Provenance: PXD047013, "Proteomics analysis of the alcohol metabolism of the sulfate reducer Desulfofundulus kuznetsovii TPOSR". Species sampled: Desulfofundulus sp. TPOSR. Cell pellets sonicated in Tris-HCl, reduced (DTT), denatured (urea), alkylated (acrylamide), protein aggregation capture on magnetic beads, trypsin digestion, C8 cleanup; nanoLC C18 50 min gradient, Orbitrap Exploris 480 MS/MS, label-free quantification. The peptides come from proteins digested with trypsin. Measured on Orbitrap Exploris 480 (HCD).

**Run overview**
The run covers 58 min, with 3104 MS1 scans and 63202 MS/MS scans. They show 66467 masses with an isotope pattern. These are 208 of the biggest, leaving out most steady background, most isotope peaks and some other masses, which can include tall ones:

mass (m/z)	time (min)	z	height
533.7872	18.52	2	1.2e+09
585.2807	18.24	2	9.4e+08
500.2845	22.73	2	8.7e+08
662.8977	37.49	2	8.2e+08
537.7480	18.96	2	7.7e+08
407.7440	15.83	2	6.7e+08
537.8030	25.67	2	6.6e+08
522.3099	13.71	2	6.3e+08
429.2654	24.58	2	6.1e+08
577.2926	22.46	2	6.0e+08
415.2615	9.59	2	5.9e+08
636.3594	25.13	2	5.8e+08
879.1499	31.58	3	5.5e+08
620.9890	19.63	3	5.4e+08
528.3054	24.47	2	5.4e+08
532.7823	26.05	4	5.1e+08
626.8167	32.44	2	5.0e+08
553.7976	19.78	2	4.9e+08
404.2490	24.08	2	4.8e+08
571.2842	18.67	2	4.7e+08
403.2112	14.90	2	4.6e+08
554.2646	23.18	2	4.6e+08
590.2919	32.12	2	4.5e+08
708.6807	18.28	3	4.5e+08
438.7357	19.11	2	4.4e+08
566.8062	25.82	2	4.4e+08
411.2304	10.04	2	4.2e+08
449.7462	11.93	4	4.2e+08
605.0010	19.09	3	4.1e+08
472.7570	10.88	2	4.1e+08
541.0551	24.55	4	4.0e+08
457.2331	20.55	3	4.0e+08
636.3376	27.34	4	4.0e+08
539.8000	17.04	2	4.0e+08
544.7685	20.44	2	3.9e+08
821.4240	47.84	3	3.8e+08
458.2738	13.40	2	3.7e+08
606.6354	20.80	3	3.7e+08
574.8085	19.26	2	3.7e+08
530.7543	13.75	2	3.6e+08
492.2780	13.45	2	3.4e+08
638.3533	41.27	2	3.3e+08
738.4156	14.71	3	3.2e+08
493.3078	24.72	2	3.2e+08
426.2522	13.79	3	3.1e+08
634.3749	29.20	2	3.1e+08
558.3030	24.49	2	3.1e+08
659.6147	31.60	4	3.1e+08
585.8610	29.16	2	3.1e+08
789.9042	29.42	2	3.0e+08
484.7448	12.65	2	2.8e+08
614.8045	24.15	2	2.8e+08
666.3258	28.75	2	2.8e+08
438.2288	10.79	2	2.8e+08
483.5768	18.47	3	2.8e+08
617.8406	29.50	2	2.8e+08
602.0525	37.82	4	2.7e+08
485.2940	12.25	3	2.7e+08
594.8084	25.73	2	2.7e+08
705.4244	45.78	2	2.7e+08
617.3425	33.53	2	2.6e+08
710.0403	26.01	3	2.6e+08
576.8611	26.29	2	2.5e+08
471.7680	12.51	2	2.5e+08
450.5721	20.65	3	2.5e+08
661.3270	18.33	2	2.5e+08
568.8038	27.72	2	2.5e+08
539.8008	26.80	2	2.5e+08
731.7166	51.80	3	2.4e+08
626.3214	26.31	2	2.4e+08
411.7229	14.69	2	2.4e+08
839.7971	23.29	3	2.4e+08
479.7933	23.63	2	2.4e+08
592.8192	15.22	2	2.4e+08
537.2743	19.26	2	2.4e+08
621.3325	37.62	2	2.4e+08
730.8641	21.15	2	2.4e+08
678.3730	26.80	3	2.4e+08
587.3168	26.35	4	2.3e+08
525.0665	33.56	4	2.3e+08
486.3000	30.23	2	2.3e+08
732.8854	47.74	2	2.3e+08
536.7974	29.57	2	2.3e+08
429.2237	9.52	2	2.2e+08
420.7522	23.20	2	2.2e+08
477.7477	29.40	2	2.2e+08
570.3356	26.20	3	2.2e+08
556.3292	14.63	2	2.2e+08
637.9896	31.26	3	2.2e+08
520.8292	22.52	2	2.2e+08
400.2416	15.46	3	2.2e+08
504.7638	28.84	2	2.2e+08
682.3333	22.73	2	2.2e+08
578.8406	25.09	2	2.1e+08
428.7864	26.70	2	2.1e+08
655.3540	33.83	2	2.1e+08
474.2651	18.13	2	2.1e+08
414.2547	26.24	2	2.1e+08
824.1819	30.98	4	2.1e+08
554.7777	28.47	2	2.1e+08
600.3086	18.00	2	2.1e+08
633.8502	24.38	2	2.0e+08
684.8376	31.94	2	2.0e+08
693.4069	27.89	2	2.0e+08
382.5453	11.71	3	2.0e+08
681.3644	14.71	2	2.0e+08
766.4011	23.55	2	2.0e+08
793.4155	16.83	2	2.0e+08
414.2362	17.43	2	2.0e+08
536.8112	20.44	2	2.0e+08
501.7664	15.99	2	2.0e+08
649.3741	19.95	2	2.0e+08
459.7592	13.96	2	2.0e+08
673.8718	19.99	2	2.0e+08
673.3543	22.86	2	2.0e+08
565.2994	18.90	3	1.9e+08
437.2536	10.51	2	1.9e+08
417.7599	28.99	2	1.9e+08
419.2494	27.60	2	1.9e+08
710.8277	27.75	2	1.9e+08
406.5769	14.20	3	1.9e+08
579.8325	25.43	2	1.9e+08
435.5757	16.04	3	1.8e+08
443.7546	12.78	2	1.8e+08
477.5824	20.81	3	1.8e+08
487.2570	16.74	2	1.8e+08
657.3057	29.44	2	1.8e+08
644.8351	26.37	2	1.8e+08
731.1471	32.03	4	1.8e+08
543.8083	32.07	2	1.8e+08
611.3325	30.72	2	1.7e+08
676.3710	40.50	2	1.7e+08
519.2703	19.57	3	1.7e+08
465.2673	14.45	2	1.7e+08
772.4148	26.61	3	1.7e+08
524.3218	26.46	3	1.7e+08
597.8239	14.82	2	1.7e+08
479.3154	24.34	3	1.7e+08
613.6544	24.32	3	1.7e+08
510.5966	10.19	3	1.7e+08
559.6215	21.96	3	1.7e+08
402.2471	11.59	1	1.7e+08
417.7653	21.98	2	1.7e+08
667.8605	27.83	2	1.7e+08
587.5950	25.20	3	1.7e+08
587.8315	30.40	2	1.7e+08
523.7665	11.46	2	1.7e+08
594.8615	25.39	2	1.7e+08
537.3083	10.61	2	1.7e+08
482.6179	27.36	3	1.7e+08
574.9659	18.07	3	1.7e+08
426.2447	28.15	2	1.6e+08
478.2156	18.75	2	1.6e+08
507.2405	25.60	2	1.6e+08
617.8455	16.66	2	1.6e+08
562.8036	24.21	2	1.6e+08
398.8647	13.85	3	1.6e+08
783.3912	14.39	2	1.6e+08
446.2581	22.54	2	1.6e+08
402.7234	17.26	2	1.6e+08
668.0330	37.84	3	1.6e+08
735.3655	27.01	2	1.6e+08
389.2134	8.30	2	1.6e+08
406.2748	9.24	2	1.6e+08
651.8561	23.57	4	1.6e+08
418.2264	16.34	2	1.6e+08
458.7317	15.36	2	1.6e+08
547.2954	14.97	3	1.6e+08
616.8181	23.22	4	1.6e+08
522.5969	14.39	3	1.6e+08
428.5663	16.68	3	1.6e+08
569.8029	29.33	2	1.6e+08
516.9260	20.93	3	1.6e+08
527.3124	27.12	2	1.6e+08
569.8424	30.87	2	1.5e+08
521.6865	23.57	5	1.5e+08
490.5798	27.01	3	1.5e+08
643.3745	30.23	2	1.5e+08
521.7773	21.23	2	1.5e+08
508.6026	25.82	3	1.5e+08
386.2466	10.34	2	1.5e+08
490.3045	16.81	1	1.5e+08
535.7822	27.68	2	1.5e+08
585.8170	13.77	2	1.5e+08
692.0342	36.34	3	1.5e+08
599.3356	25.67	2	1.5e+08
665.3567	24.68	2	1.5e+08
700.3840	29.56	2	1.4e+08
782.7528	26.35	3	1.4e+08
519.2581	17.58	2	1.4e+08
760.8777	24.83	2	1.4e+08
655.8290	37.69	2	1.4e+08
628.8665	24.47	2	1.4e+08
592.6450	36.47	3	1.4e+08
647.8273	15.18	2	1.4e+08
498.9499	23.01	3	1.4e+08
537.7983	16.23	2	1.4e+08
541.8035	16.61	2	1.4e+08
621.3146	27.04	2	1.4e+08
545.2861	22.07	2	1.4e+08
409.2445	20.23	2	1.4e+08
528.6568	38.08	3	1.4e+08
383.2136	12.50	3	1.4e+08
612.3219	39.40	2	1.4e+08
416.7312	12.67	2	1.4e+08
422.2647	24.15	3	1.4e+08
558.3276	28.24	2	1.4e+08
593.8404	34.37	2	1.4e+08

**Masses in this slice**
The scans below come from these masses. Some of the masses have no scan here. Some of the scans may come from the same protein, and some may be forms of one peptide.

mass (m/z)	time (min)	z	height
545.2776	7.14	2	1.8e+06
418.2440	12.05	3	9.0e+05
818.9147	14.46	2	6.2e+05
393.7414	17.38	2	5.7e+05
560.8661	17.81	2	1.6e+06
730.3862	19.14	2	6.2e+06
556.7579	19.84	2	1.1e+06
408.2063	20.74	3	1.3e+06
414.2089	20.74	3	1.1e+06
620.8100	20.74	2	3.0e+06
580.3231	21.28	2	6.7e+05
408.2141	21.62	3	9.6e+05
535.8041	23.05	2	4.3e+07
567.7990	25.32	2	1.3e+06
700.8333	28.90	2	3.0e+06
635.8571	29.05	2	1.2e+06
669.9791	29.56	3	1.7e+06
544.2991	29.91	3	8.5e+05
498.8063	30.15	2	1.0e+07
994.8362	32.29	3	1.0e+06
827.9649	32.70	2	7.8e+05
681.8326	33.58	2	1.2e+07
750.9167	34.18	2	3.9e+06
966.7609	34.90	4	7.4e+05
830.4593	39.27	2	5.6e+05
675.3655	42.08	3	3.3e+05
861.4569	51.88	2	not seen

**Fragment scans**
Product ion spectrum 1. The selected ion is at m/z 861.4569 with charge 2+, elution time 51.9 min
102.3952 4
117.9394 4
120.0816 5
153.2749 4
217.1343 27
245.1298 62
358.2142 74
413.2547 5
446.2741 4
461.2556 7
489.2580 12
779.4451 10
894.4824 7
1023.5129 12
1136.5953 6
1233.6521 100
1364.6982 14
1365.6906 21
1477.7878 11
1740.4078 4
Best hit: unknown

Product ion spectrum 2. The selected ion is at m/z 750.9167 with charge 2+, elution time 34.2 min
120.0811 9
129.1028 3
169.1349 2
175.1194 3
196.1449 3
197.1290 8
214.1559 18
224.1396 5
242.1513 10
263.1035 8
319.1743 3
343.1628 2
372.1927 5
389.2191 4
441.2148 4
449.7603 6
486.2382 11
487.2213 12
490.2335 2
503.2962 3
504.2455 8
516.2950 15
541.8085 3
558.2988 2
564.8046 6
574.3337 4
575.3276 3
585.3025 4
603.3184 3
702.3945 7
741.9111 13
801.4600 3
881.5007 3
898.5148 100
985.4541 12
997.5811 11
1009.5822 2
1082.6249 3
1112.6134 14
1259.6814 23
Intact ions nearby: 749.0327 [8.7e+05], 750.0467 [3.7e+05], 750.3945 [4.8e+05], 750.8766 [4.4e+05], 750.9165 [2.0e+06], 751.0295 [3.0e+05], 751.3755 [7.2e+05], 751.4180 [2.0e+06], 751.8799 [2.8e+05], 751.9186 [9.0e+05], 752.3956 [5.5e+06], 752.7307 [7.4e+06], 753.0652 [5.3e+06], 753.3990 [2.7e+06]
Best hit: QLFDVPVQAAIGSR
Probability correct: 0.99
Explained peaks:
y9 898.51
y12 1259.68
a2 214.16
y11 1112.61
parent-H2O 2+ 741.91
b4-NH3 487.22
b4-H2O 486.24
y10 997.58
b2 242.15
imm F 120.08
FD internal 263.10
b4 504.25
VP internal 197.13
y7 702.39
y9 2+ 449.76
b2-H2O 224.14
b3-NH3 372.19
y6 574.33
b5-H2O 585.30
b3 389.22
b5 603.32
y1 175.12
y3 319.17
y8 801.46
y5 503.30
VP-CO internal 169.13

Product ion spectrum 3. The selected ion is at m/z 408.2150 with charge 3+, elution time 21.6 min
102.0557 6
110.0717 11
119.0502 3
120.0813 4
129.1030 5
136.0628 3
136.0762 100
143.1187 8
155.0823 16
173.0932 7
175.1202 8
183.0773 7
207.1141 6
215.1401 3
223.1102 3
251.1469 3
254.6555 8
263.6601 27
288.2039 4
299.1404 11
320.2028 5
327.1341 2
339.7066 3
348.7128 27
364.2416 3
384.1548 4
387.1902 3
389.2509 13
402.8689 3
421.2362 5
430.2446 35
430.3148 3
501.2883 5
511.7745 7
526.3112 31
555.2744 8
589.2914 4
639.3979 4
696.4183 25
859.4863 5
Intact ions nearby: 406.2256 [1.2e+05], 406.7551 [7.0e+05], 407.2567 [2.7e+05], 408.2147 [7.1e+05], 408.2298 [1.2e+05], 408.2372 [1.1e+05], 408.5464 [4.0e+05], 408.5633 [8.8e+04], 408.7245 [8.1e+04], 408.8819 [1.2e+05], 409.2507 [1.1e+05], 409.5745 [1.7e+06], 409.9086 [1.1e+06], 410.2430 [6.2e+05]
Best hit: EAYYGIHTLR
Probability correct: 0.99
Explained peaks:
imm Y 136.08
y7 2+ 430.24
y4 526.31
y4 2+ 263.66
y6 2+ 348.71
y6 696.42
y3 389.25
YY-CO internal 299.14
imm H 110.07
y1 175.12
y4-H2O 2+ 254.66
y8 2+ 511.77
a2 173.09
b2-H2O 183.08
a1 102.06
y5 2+ 320.20
y7-H2O 2+ 421.24
y7 859.49
y5 639.40
y2 288.20
YYG internal 384.15
TL internal 215.14
y6-H2O 2+ 339.71
YY internal 327.13

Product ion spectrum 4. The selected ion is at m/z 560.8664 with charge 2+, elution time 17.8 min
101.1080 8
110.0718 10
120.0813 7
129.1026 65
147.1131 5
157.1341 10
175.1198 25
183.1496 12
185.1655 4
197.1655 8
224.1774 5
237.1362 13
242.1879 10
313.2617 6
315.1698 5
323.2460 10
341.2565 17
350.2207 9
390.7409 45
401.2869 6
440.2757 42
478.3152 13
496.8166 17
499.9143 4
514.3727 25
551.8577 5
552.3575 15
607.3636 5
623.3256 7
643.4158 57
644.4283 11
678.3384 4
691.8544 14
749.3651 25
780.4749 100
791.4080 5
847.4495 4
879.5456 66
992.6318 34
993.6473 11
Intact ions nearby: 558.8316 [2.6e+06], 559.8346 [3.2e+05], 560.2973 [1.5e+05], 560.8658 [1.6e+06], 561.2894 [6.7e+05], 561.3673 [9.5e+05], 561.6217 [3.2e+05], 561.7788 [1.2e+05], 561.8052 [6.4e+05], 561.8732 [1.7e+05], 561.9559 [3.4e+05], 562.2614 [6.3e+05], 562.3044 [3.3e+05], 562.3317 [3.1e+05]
Best hit: KLVHELIIR
Probability correct: 0.99
Explained peaks:
y6 780.47
y7 879.55
y5 643.42
y6 2+ 390.74
y7 2+ 440.28
y8 992.63
y4 514.37
y1 175.12
b3 341.26
y8 2+ 496.82
parent-NH3 2+ 552.36
b4 478.32
VH internal 237.14
b2 242.19
imm H 110.07
b3-H2O 323.25
LVH internal 350.22
a1 101.11
a3 313.26
y3 401.29
b5 607.36
parent-H2O 2+ 551.86
b2-H2O 224.18

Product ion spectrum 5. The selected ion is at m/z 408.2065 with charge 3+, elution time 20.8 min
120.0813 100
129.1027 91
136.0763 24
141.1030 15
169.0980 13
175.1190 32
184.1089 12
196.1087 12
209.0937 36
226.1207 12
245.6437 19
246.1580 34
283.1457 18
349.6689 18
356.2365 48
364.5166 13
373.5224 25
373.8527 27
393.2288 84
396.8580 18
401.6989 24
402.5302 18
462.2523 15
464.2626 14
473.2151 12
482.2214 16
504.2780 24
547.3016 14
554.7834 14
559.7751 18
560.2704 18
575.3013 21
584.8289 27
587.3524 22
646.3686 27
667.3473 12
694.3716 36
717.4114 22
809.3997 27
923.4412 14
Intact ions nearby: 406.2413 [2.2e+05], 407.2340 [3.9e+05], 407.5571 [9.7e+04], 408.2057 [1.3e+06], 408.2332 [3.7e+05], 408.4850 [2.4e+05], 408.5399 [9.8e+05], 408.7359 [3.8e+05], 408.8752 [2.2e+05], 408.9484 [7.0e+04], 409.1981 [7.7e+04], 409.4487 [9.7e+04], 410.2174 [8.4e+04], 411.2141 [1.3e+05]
Best hit: NKGNDFT(-18.01)AFAR
Probability correct: 0.90
Explained peaks:
imm F 120.08
y3 393.23
y6 694.37
y2 246.16
y1 175.12
y7 809.40
parent-NH3 3+ 402.53
y9-NH3 2+ 482.22
y10 2+ 554.78
y4 464.26
y8 923.44
y5 547.30
b2-NH3 226.12

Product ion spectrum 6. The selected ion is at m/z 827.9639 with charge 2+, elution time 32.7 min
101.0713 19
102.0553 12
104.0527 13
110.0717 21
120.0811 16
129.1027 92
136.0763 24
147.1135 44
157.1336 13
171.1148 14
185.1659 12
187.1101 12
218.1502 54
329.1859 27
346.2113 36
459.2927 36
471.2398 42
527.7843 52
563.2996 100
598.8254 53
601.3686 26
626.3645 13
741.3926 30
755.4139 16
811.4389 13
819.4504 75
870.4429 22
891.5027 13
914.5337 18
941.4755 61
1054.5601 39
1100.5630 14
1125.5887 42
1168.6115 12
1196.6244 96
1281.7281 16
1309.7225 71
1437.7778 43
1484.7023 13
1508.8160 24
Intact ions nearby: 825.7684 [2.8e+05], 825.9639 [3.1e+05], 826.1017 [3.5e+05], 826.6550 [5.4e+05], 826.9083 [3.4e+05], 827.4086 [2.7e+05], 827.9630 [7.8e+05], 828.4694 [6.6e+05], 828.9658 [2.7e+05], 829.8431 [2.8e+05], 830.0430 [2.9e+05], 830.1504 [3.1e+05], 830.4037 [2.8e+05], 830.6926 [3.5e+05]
Best hit: RVEQLDEAIAALQAK
Probability correct: 0.99
Explained peaks:
b10 2+ 563.30
b11 1196.62
y1-H2O 129.10
parent-NH3 2+ 819.45
b12 1309.72
b8 941.48
y2 218.15
b11 2+ 598.83
b9 2+ 527.78
y1 147.11
b13 1437.78
b10 1125.59
b8 2+ 471.24
b9 1054.56
y3 346.21
y4 459.29
b6 741.39
y3-NH3 329.19
y6 601.37
b14 1508.82
b7 870.44
imm Q 101.07
y9 914.53
a12 1281.73
b5 626.36
imm E 102.06

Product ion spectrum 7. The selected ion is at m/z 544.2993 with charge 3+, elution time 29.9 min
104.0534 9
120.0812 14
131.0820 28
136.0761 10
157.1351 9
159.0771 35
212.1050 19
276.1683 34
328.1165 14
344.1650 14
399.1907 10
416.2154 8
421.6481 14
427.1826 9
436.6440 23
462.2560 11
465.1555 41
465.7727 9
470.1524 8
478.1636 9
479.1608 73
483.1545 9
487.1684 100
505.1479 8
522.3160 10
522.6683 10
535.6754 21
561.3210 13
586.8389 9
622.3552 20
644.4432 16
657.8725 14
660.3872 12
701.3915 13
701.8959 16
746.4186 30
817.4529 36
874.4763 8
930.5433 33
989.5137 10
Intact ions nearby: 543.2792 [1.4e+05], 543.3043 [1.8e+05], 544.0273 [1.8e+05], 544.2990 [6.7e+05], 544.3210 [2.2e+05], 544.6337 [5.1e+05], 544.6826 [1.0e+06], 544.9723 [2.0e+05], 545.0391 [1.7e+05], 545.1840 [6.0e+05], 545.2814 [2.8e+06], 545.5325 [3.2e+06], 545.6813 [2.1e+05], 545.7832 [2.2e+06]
Best hit: ASASAAEILAGAVKDTR
Probability correct: 0.99
Explained peaks:
y8 817.45
b2 159.08
y2 276.17
y9 930.54
y7 746.42
a2 131.08
y12 2+ 622.36
b3-H2O 212.11
y14 2+ M+1 701.90
y13 2+ 657.87
y14 2+ 701.39
y10 2+ 522.32
y9 2+ 465.77
y11 2+ 586.84

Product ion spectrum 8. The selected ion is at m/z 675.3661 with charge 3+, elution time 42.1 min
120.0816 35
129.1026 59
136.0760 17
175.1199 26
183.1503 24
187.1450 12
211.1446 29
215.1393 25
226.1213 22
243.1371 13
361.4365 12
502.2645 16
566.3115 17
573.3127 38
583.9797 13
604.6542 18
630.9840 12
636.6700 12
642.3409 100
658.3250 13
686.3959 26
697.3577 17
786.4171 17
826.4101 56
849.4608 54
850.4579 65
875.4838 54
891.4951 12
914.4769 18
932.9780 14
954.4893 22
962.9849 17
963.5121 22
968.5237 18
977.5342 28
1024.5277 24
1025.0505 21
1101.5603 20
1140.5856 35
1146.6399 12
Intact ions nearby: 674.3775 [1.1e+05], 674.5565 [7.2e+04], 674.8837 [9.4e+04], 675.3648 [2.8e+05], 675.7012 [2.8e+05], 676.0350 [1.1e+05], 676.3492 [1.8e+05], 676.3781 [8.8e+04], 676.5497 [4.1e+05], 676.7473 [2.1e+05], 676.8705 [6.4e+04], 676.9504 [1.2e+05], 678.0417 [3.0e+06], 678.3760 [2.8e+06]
Best hit: VPQKDIELFKEMLFMR
Probability correct: 0.99
Explained peaks:
y15 3+ 642.34
y13 2+ 850.46
y6 826.41
imm F 120.08
y1 175.12
y7 954.49
y8 1101.56
y14 2+ 914.48
y4 566.31
y5 697.36
b13 2+ 786.42

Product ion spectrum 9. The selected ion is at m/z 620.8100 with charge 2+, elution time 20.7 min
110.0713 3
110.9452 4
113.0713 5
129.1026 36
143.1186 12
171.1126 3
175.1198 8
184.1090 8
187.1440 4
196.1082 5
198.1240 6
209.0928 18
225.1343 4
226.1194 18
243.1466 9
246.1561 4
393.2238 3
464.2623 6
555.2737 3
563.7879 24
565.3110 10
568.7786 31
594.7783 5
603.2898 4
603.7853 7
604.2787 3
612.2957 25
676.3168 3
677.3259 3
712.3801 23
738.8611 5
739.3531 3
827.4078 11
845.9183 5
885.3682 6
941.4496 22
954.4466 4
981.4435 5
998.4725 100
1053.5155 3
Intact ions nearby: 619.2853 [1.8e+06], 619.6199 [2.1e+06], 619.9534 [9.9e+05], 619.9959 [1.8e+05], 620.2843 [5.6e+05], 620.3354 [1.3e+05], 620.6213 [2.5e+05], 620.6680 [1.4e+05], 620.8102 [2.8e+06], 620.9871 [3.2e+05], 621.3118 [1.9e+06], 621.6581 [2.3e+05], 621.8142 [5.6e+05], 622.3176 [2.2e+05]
Against scan 5, the neutral mass is about 18.01 Da heavier. The peaks in common include scan 5's y1, y2, y3 and y4. Shifted by that mass, divided by the ion's charge: scan 5's y5 to 565.31, y6 to 712.38, y7 to 827.41, y8 to 941.45, y10 2+ to 563.79.
Best hit: NKGNDFTAFAR
Probability correct: 0.99
Explained peaks:
y9 998.47
parent-NH3 2+ 612.30
y10 2+ 563.79
y6 712.38
y8 941.45
b2-NH3 226.12
y7 827.41
y5 565.31
b2 243.15
y1 175.12
y4 464.26
y9-NH3 981.44
y2 246.16
b2-H2O 225.13
y3 393.22
y10-NH3 2+ 555.27

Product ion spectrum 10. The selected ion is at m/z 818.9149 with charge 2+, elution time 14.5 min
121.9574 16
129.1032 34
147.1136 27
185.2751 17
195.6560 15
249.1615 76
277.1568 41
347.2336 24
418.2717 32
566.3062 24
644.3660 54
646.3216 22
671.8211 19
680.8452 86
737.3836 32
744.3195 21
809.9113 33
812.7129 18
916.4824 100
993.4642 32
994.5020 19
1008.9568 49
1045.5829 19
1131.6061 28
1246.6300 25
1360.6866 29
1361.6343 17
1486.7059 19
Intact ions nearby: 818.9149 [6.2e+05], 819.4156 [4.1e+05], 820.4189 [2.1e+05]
Best hit: YINDSKGTNPEASIK
Probability correct: 0.99
Explained peaks:
y9 916.48
y13 2+ 680.85
a2 249.16
y6 644.37
b2 277.16
y1-H2O 129.10
parent-H2O 2+ 809.91
y14 2+ 737.38
b9 993.46
y4 418.27
y13 1360.69
y11 1131.61
y1 147.11
y12 1246.63
y3 347.23
y11 2+ 566.31

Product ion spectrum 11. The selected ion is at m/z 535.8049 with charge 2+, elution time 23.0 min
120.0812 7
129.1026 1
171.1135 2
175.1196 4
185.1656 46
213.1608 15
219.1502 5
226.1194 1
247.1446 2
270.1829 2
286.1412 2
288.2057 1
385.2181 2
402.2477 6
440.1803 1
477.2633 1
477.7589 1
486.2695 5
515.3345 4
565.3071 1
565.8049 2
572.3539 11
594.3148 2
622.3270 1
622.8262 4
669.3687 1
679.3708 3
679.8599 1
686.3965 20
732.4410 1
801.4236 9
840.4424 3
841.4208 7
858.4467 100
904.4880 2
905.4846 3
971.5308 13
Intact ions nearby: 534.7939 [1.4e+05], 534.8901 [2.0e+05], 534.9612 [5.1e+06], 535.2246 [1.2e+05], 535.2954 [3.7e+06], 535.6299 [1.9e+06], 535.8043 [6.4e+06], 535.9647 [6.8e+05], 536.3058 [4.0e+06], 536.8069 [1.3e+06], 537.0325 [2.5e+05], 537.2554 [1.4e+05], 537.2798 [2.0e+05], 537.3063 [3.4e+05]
Best hit: VLGDNGINIR
Probability correct: 0.99
Explained peaks:
y8 858.45
a2 185.17
y6 686.40
b2 213.16
y9 971.53
y5 572.35
y7 801.42
y8-NH3 841.42
y3 402.25
y9 2+ 486.27
y1 175.12
y4 515.33
y8-H2O 840.44
LG internal 171.11
LGD internal 286.14
y3-NH3 385.22
b3 270.18
y2 288.21
y9-NH3 2+ 477.76
y9-H2O 2+ 477.26

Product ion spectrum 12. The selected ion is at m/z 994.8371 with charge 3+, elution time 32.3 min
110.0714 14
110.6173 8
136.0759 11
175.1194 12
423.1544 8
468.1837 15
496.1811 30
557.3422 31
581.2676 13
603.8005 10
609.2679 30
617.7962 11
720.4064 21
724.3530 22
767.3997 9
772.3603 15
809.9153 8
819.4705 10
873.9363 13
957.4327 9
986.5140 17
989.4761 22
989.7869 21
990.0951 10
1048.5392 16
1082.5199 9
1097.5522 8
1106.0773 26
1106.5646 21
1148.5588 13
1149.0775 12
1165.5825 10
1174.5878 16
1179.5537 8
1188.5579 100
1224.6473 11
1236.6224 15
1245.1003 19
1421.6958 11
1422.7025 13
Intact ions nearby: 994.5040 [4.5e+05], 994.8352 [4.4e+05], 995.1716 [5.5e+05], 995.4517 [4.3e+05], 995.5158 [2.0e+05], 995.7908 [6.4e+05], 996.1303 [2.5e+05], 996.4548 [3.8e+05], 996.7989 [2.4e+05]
Best hit: GDYSLVHPLDHVNLGQ(+0.98)STNDVYPTALR
Probability correct: 0.65
Next best: GDYSLVHPLDHVNLGQSTNDVYPTALR via the M+1 peak 0.15; GDYSLVHPLDHVN(+0.98)LGQSTNDVYPTALR 0.10
Explained peaks for the first candidate:
y5 557.34
y20 2+ 1106.08
b13 2+ 724.35
y6 720.41
y21 2+ 1174.59
y9 1048.54
y11 1236.62
b7 772.36
imm H 110.07
y13 1422.70
b16 2+ 873.94
y1 175.12
imm Y 136.08
b11 2+ 617.80
y21-H2O 2+ 1165.58
y7 819.47
b20 2+ 1082.52
b4 423.15
y20-NH3 2+ 1097.55

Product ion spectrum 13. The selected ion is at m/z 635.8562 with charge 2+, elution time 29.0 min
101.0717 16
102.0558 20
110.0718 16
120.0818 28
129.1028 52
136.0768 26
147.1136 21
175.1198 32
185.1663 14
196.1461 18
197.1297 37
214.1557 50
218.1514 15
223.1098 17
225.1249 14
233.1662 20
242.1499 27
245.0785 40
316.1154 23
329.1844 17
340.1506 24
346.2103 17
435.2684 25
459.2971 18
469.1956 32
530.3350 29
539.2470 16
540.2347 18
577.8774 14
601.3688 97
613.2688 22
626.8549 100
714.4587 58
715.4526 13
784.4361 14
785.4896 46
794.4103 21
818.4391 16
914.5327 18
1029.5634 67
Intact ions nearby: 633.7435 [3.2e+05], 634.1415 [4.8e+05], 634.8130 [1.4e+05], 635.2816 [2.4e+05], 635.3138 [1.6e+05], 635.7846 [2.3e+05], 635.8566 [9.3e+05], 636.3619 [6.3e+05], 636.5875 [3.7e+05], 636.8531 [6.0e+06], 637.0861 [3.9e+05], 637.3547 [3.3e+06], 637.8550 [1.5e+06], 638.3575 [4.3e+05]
Against scan 6, the neutral mass is about 384.22 Da lighter. Shared peaks include that scan's y1, y2, y3, y4, y6 and y9. Shifted by that mass: that scan's b5 to 242.15 (b2 here).
Best hit: QLDEAIAALQAK
Probability correct: 0.99
Explained peaks:
parent-H2O 2+ 626.85
y6 601.37
y10 1029.56
y7 714.46
y1-H2O 129.10
a2 214.16
y8 785.49
DE internal 245.08
b4-NH3 469.20
y5 530.34
b2 242.15
b3-NH3 340.15
DEA internal 316.12
b8-H2O 794.41
y1 147.11
imm E 102.06
y4 459.30
b5-NH3 540.23
y9 914.53
a3 329.18
y3 346.21
b5-H2O 539.25
a1 101.07
y2 218.15
b2-NH3 225.12

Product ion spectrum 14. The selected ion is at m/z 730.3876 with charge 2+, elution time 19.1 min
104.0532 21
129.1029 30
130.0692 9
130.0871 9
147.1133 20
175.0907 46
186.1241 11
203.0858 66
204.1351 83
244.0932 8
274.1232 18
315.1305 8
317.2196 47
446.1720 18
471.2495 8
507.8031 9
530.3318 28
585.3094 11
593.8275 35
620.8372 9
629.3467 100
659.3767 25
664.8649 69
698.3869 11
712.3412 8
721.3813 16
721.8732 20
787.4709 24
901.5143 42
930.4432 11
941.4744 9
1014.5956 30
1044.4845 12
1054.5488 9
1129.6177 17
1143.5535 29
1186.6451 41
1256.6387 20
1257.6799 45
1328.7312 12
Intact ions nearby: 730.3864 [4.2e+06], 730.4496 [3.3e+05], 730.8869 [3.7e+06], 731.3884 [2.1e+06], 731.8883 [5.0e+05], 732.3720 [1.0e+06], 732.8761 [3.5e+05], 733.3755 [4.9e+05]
Best hit: MAAGDLNKEGGVLGK
Probability correct: 0.75
Explained peaks:
y13 2+ 629.35
y2 204.14
y14 2+ 664.86
b2 203.09
y3 317.22
a2 175.09
y13 1257.68
y9 901.51
y12 1186.65
y12 2+ 593.83
y10 1014.60
y1-H2O 129.10
b12 1143.55
y6 530.33
y7 659.38
y8 787.47
imm M 104.05
b13 1256.64
parent-NH3 2+ 721.87
y1 147.11
b5 446.17
b3 274.12
y11 1129.62
parent-H2O 2+ 721.38
b11 1044.48
y14 1328.73
b9 930.44
y12-NH3 2+ 585.31
y2-H2O 186.12
y1-NH3 130.09
y10 2+ 507.80
y13-NH3 2+ 620.84
AAGD internal 315.13
AGD internal 244.09

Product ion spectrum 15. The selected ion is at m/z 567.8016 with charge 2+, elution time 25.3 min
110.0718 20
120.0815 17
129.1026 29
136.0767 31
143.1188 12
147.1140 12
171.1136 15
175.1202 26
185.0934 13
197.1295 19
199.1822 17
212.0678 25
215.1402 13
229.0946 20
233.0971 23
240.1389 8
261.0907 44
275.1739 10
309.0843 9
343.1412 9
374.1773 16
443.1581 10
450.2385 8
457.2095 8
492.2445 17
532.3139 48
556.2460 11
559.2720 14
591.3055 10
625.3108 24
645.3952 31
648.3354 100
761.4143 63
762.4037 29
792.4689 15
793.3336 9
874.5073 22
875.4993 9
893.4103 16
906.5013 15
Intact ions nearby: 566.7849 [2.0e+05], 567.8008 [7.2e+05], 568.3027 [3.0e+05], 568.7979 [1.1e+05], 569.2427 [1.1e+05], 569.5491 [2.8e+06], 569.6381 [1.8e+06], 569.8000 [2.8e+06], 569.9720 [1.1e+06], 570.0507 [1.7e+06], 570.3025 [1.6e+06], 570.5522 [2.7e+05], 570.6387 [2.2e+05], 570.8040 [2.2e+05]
Best hit: NNNFLGSIQK
Probability correct: 0.99
Explained peaks:
y5 532.31
y6 645.40
y1-H2O 129.10
b2-NH3 212.07
b2 229.09
imm F 120.08
y7 792.47
y1 147.11
y2 275.17
b3 343.14

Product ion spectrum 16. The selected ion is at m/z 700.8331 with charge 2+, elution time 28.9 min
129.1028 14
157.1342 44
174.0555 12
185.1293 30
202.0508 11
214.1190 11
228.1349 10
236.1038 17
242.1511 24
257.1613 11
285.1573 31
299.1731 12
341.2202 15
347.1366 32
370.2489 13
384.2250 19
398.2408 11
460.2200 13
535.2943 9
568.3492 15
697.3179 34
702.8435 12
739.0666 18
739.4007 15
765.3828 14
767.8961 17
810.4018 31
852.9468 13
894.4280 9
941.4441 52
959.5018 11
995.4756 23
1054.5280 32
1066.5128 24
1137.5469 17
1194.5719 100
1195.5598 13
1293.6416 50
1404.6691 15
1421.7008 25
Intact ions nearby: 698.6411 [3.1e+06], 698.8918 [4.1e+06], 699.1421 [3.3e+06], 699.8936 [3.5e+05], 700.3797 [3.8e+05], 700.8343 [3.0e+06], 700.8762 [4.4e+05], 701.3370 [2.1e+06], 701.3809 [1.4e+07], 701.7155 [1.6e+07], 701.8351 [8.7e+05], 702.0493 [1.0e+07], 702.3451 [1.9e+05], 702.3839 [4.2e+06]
Best hit: unassigned
Several fragments fit a peptide of similar m/z: LAGGVAVIQVGAATETEMKEK, charge 3, m/z 701.38; its peaks: b2 185.13, b3 242.15, b4 299.17, b5 398.24, y4 535.29, b7 568.35, y6 765.38, y7 894.43, y8 995.48, y9 1066.51, y10 1137.55, y11 1194.57, y12 1293.64, y13 1421.70

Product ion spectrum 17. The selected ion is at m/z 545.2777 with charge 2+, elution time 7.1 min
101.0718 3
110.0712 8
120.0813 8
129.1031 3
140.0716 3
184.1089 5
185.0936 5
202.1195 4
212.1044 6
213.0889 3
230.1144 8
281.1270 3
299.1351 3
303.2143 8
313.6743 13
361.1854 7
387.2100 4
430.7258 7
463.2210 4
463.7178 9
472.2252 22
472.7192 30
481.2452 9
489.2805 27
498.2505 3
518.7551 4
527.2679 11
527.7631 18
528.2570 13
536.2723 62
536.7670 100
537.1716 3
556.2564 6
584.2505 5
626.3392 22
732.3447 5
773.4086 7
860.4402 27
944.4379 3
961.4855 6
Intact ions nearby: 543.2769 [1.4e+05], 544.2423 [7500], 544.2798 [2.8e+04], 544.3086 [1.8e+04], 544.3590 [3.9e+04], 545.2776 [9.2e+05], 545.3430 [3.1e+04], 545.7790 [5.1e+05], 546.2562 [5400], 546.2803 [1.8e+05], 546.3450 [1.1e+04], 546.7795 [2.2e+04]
Best hit: QTSFHGERK
Probability correct: 0.99
Explained peaks:
parent-NH3 2+ 536.77
parent-H2O 2+ 536.27
y4 489.28
y7 860.44
b8 2+ 472.23
y5 626.34
y5 2+ 313.67
y8 2+ 481.25
b8-NH3 2+ 463.72
b2 230.11
imm H 110.07
imm F 120.08
y2 303.21
y6 773.41
y7 2+ 430.73
b2-H2O 212.10
y8 961.49
b5-NH3 584.25
b8-H2O 2+ 463.22
y6 2+ 387.21
a2 202.12
y1-H2O 129.10
a1 101.07
b2-NH3 213.09
b3-H2O 299.14

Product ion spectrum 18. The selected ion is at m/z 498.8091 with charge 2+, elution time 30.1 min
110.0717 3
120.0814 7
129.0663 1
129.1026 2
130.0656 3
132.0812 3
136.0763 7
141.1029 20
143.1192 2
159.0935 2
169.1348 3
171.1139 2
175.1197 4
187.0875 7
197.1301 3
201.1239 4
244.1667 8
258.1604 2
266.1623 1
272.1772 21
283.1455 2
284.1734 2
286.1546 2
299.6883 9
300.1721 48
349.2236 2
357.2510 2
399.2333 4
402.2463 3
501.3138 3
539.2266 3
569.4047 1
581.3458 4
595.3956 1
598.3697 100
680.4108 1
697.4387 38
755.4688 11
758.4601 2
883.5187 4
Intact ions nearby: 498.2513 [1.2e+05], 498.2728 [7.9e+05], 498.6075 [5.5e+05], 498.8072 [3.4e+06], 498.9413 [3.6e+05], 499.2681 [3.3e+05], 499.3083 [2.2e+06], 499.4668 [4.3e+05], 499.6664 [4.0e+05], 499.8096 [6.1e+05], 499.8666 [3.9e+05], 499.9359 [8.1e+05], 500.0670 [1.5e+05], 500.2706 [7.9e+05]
Best hit: AGLGEIVLPK
Probability correct: 0.90
Explained peaks:
y7 755.47
y2 244.17
y3 357.25
y1-H2O 129.10
y5 569.40
b2 129.07

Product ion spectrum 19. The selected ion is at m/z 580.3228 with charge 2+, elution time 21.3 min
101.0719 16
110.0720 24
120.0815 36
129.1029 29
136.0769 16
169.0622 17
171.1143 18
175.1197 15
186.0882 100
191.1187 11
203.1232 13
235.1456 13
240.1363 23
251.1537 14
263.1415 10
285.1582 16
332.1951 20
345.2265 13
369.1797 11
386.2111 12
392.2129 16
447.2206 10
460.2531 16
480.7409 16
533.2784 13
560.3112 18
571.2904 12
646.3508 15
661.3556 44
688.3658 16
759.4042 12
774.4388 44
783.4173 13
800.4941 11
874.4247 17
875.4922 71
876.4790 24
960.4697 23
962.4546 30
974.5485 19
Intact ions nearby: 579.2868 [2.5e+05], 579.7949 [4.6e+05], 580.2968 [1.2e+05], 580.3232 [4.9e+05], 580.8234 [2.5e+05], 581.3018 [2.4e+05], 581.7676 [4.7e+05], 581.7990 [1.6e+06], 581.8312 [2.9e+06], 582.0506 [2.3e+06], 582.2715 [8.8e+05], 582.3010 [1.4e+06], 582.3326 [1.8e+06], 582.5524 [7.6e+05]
Best hit: ANVTLTIDGQK
Probability correct: 0.99
Explained peaks:
b2 186.09
y8 875.49
y6 661.36
y7 774.44
y1-H2O 129.10
y3 332.20
y9 974.55
y5 560.31
b2-NH3 169.06
b3 285.16
imm Q 101.07
b4 386.21
b4-NH3 369.18
y4 447.22

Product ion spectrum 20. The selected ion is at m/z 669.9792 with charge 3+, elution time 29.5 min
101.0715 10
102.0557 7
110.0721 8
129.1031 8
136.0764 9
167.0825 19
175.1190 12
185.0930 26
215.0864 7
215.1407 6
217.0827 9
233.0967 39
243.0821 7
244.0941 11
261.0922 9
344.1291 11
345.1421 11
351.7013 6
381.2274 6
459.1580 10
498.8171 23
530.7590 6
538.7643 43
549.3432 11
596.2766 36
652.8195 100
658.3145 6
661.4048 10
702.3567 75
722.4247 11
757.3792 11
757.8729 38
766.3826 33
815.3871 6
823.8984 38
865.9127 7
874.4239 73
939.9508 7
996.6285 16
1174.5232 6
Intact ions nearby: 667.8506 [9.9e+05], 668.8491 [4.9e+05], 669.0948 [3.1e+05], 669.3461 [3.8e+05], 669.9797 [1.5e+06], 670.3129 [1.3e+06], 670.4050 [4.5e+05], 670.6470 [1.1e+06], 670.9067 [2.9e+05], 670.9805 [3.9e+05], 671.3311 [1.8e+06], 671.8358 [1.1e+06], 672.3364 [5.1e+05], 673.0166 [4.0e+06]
Best hit: EMTDQVLDQMDLERER
Probability correct: 0.99
Explained peaks:
y10 2+ 652.82
y11 2+ 702.36
y14 2+ 874.42
y8 2+ 538.76
a2 233.10
y13 2+ 823.90
y12-NH3 2+ 757.87
y9 2+ 596.28
y12 2+ 766.38
y1 175.12
y12-H2O 2+ 757.38
TDQ internal 345.14
DQ internal 244.09
b3-H2O 344.13
imm Q 101.07
b4-H2O 459.16
TD internal 217.08
b2 261.09
b2-H2O 243.08
y15 2+ 939.95
a1 102.06
y14-NH3 2+ 865.91
y9-NH3 1174.52
y13-NH3 2+ 815.39
y5 2+ 351.70

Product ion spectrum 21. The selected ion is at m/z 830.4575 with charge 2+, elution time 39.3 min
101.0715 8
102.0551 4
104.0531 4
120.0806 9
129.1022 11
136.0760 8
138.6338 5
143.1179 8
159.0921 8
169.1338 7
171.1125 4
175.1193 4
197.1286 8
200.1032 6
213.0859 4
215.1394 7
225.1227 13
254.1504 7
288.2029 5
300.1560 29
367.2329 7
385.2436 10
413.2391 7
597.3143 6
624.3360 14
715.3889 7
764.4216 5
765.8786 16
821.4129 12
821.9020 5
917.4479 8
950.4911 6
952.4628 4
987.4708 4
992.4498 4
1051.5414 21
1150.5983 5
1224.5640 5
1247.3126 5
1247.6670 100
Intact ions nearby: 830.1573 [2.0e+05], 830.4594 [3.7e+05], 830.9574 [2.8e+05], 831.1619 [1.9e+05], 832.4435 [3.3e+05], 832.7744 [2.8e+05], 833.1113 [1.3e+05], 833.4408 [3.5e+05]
Best hit: ELGIPVTGELELAYR
Probability correct: 0.99
Explained peaks:
y11 1247.67
b3 300.16
y9 1051.54
y11 2+ 624.34
b2-H2O 225.12
a4 385.24
imm Y 136.08
PV internal 197.13
LG-CO internal 143.12
PV-CO internal 169.13
a2 215.14
GIPV internal 367.23
b4 413.24
y8 950.49
y6 764.42
y10 1150.60
y1 175.12
LG internal 171.11
a1 102.06

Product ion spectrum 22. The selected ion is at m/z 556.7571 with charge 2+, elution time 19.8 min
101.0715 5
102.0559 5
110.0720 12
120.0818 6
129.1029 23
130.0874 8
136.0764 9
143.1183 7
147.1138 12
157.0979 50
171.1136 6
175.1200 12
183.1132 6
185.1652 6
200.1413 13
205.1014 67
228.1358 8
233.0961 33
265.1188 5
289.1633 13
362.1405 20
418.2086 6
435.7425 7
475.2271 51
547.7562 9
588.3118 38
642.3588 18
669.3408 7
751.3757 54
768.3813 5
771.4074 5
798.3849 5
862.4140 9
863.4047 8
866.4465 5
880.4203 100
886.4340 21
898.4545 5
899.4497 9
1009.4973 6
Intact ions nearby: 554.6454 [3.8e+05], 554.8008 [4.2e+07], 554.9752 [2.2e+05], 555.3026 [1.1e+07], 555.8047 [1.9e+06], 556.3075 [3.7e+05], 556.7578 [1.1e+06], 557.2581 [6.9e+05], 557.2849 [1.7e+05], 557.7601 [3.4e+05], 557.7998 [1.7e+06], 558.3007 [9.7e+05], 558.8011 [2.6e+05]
Best hit: TMEYLGENR
Probability correct: 0.99
Explained peaks:
y7 880.42
a2 205.10
y6 751.38
y4 475.23
y5 588.31
b2 233.10
b3 362.14
y2 289.16
y1 175.12
parent-H2O 2+ 547.76
imm Y 136.08
y7-H2O 862.41
LG-CO internal 143.12
LG internal 171.11
y3 418.21
imm E 102.06

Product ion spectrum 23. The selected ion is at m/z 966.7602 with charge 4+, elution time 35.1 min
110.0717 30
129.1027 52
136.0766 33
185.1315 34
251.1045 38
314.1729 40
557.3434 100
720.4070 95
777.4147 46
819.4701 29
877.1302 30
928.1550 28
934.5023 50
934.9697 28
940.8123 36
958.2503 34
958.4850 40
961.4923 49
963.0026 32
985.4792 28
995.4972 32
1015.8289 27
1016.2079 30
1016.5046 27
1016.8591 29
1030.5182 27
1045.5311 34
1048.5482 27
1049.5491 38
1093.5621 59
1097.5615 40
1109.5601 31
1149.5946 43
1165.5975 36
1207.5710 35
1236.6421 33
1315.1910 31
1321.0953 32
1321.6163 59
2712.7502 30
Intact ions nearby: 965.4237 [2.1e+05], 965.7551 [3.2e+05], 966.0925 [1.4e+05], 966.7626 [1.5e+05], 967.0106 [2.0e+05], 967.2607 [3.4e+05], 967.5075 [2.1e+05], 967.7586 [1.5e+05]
Best hit: AIEILGGTKGDYSLVHPLDHVNLGQSTNDVYPTALR
Probability correct: 0.90
Explained peaks:
y5 557.34
y6 720.41
y8 934.50
b22 3+ 777.41
y10 1149.59
b3 314.17
YS internal 251.10
b2 185.13
imm Y 136.08
y24-NH3 2+ 1315.19
imm H 110.07
y7 819.47
y9 1048.55

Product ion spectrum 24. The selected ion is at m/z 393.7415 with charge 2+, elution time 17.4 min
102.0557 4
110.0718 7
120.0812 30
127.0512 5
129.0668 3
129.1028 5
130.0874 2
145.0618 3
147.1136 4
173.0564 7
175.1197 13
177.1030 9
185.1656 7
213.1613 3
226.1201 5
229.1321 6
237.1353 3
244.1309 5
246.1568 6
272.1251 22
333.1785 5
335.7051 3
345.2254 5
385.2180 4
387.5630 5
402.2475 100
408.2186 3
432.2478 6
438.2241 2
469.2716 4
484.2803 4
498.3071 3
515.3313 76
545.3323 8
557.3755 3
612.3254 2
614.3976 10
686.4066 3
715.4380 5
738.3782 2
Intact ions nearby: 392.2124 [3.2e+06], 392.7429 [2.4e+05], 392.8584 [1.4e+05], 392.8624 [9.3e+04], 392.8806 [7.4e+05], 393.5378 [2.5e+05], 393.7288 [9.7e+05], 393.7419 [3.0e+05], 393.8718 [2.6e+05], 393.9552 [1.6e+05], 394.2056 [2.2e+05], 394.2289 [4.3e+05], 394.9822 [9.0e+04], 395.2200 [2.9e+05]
Best hit: AGILVGEK
Probability correct: 0.90
Explained peaks:
y5 545.33
y4 432.25
y1-H2O 129.10
y3 333.18
y7 715.44
imm E 102.06
y1 147.11
b2 129.07
y1-NH3 130.09

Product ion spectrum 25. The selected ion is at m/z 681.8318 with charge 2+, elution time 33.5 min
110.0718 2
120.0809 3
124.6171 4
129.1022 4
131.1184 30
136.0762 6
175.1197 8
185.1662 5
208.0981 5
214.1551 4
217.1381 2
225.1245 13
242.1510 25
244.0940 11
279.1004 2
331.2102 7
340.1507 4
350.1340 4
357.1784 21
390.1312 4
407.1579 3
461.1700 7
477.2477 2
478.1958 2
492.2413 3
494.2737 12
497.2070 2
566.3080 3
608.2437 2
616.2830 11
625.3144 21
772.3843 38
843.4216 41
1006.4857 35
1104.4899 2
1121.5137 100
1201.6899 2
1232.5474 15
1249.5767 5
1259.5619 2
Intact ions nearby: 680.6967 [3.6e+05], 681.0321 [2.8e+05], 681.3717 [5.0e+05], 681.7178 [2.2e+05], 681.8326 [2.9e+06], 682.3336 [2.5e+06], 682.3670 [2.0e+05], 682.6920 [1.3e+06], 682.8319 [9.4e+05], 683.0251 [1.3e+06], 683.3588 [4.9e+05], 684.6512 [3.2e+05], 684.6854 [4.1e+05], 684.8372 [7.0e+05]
Best hit: LQDYAFMYGVR
Probability correct: 0.99
Explained peaks:
y9 1121.51
y7 843.42
y6 772.38
y8 1006.49
b2 242.15
b3 357.18
y5 625.31
y10-NH3 1232.55
b2-NH3 225.12
y4 494.27
y10-H2O 2+ 616.28
QD internal 244.09
y1 175.12
y3 331.21
imm Y 136.08
y10 1249.58
a2 214.16
DYA internal 350.13
b3-NH3 340.15
imm F 120.08
QDY internal 407.16
y4-NH3 477.25
DY internal 279.10
y9-NH3 1104.49
DYAF internal 497.21
QDYA internal 478.20

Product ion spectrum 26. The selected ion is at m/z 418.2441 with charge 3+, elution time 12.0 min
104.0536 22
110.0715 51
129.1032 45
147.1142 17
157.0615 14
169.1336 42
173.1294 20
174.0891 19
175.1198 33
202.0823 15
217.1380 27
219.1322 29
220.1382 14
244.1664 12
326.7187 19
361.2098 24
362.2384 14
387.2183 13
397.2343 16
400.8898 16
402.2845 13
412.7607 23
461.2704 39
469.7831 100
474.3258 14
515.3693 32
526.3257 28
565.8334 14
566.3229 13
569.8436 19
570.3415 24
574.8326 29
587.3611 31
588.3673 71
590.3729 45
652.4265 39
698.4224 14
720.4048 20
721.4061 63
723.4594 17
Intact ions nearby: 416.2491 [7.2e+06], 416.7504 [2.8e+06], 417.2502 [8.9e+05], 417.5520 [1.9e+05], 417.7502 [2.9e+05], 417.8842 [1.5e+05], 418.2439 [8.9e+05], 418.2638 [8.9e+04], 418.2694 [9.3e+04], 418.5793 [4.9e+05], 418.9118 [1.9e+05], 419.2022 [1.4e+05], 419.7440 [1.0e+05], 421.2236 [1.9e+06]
Best hit: NSINTAHLVKR
Probability correct: 0.99
Explained peaks:
y8 2+ 469.78
imm H 110.07
y8-NH3 2+ 461.27
y5 652.43
y1 175.12
y4 515.37
y9 2+ 526.33
y10 2+ M+1 570.34
y7 2+ 412.76
a2 174.09
y10 2+ 569.84
y5 2+ 326.72
y6 723.46
b2 202.08
y6 2+ 362.24
y3 402.28

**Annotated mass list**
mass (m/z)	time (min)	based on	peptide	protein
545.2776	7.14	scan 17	QTSFHGERK	Molybdopterin oxidoreductase Fe4S4 domain-containing protein (A0A1M6LVR9)
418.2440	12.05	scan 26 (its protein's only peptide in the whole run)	NSINTAHLVKR	CO dehydrogenase maturation factor (A0A1M6DNM1) (rests on one peptide)
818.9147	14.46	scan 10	YINDSKGTNPEASIK	murD
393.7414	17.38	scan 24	AGILVGEK	Carboxyl-terminal processing protease (A0A1M6C2D3)
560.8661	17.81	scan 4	KLVHELIIR	murD
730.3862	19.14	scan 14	MAAGDLNKEGGVLGK (uncertain)	-
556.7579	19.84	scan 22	TMEYLGENR	lepA
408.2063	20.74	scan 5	NKGNDFT(-18.01)AFAR	murD
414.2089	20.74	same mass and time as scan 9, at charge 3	NKGNDFTAFAR	murD
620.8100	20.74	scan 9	NKGNDFTAFAR	murD
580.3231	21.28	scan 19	ANVTLTIDGQK	Molybdopterin oxidoreductase Fe4S4 domain-containing protein (A0A1M6LVR9)
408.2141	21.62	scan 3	EAYYGIHTLR	Aspartate ammonia-lyase (A0A1M6ENG9)
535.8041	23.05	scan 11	VLGDNGINIR	ACT domain-containing protein (A0A6N7INR4)
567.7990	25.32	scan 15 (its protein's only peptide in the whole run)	NNNFLGSIQK	Heterodisulfide reductase subunit C (A0A1M6DI86) (rests on one peptide)
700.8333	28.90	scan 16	unknown	-
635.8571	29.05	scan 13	QLDEAIAALQAK	ACT domain-containing protein (A0A6N7INR4)
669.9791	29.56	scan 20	EMTDQVLDQMDLERER	lepA
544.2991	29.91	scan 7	ASASAAEILAGAVKDTR	Carboxyl-terminal processing protease (A0A1M6C2D3)
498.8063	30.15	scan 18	AGLGEIVLPK	Aspartate ammonia-lyase (A0A1M6ENG9)
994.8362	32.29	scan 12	GDYSLVHPLDHVNLGQ(+0.98)STNDVYPTALR (modification uncertain)	Aspartate ammonia-lyase (A0A1M6ENG9)
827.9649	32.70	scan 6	RVEQLDEAIAALQAK	ACT domain-containing protein (A0A6N7INR4)
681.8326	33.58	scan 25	LQDYAFMYGVR	Molybdopterin oxidoreductase Fe4S4 domain-containing protein (A0A1M6LVR9)
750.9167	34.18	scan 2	QLFDVPVQAAIGSR	lepA
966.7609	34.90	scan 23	AIEILGGTKGDYSLVHPLDHVNLGQSTNDVYPTALR	Aspartate ammonia-lyase (A0A1M6ENG9)
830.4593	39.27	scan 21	ELGIPVTGELELAYR	murD
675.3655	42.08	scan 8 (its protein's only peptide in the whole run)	VPQKDIELFKEMLFMR	Acetoin utilization protein AcuA (A0A1M6CIT2) (rests on one peptide)
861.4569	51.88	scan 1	unknown	-

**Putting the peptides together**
- Scans 2, 20 and 22: 3 peptides of Elongation factor 4 (lepA, A0A1M6ABP5, Desulfofundulus thermosubterraneus). These scans cover residues 37-52, 433-441 and 525-538 of its 600 residues.
- Scans 3, 12, 18 and 23: 4 peptides of Aspartate ammonia-lyase (SAMN02745219_01262, A0A1M6ENG9, Desulfofundulus thermosubterraneus). These scans cover residues 29-38, 124-159 and 313-322 of its 490 residues.
- Scans 4, 5, 9, 10 and 21: 4 peptides of UDP-N-acetylmuramoylalanine--D-glutamate ligase (murD, A0A1M6CCH0, Desulfofundulus thermosubterraneus). These scans cover residues 90-104, 326-340, 357-367 and 445-453 of its 459 residues.
- Scans 6, 11 and 13: 3 peptides of ACT domain-containing protein (GFC01_01510, A0A6N7INR4, Desulfofundulus thermobenzoicus). These scans cover residues 23-32 and 116-130 of its 143 residues.
- Scans 7 and 24: 2 peptides of Carboxyl-terminal processing protease (SAMN02745219_00570, A0A1M6C2D3, Desulfofundulus thermosubterraneus). These scans cover residues 292-316 of its 388 residues.
- Scans 17, 19 and 25: 3 peptides of Molybdopterin oxidoreductase Fe4S4 domain-containing protein (SAMN02745219_03253, A0A1M6LVR9, Desulfofundulus thermosubterraneus). These scans cover residues 2-12 and 111-130 of its 311 residues.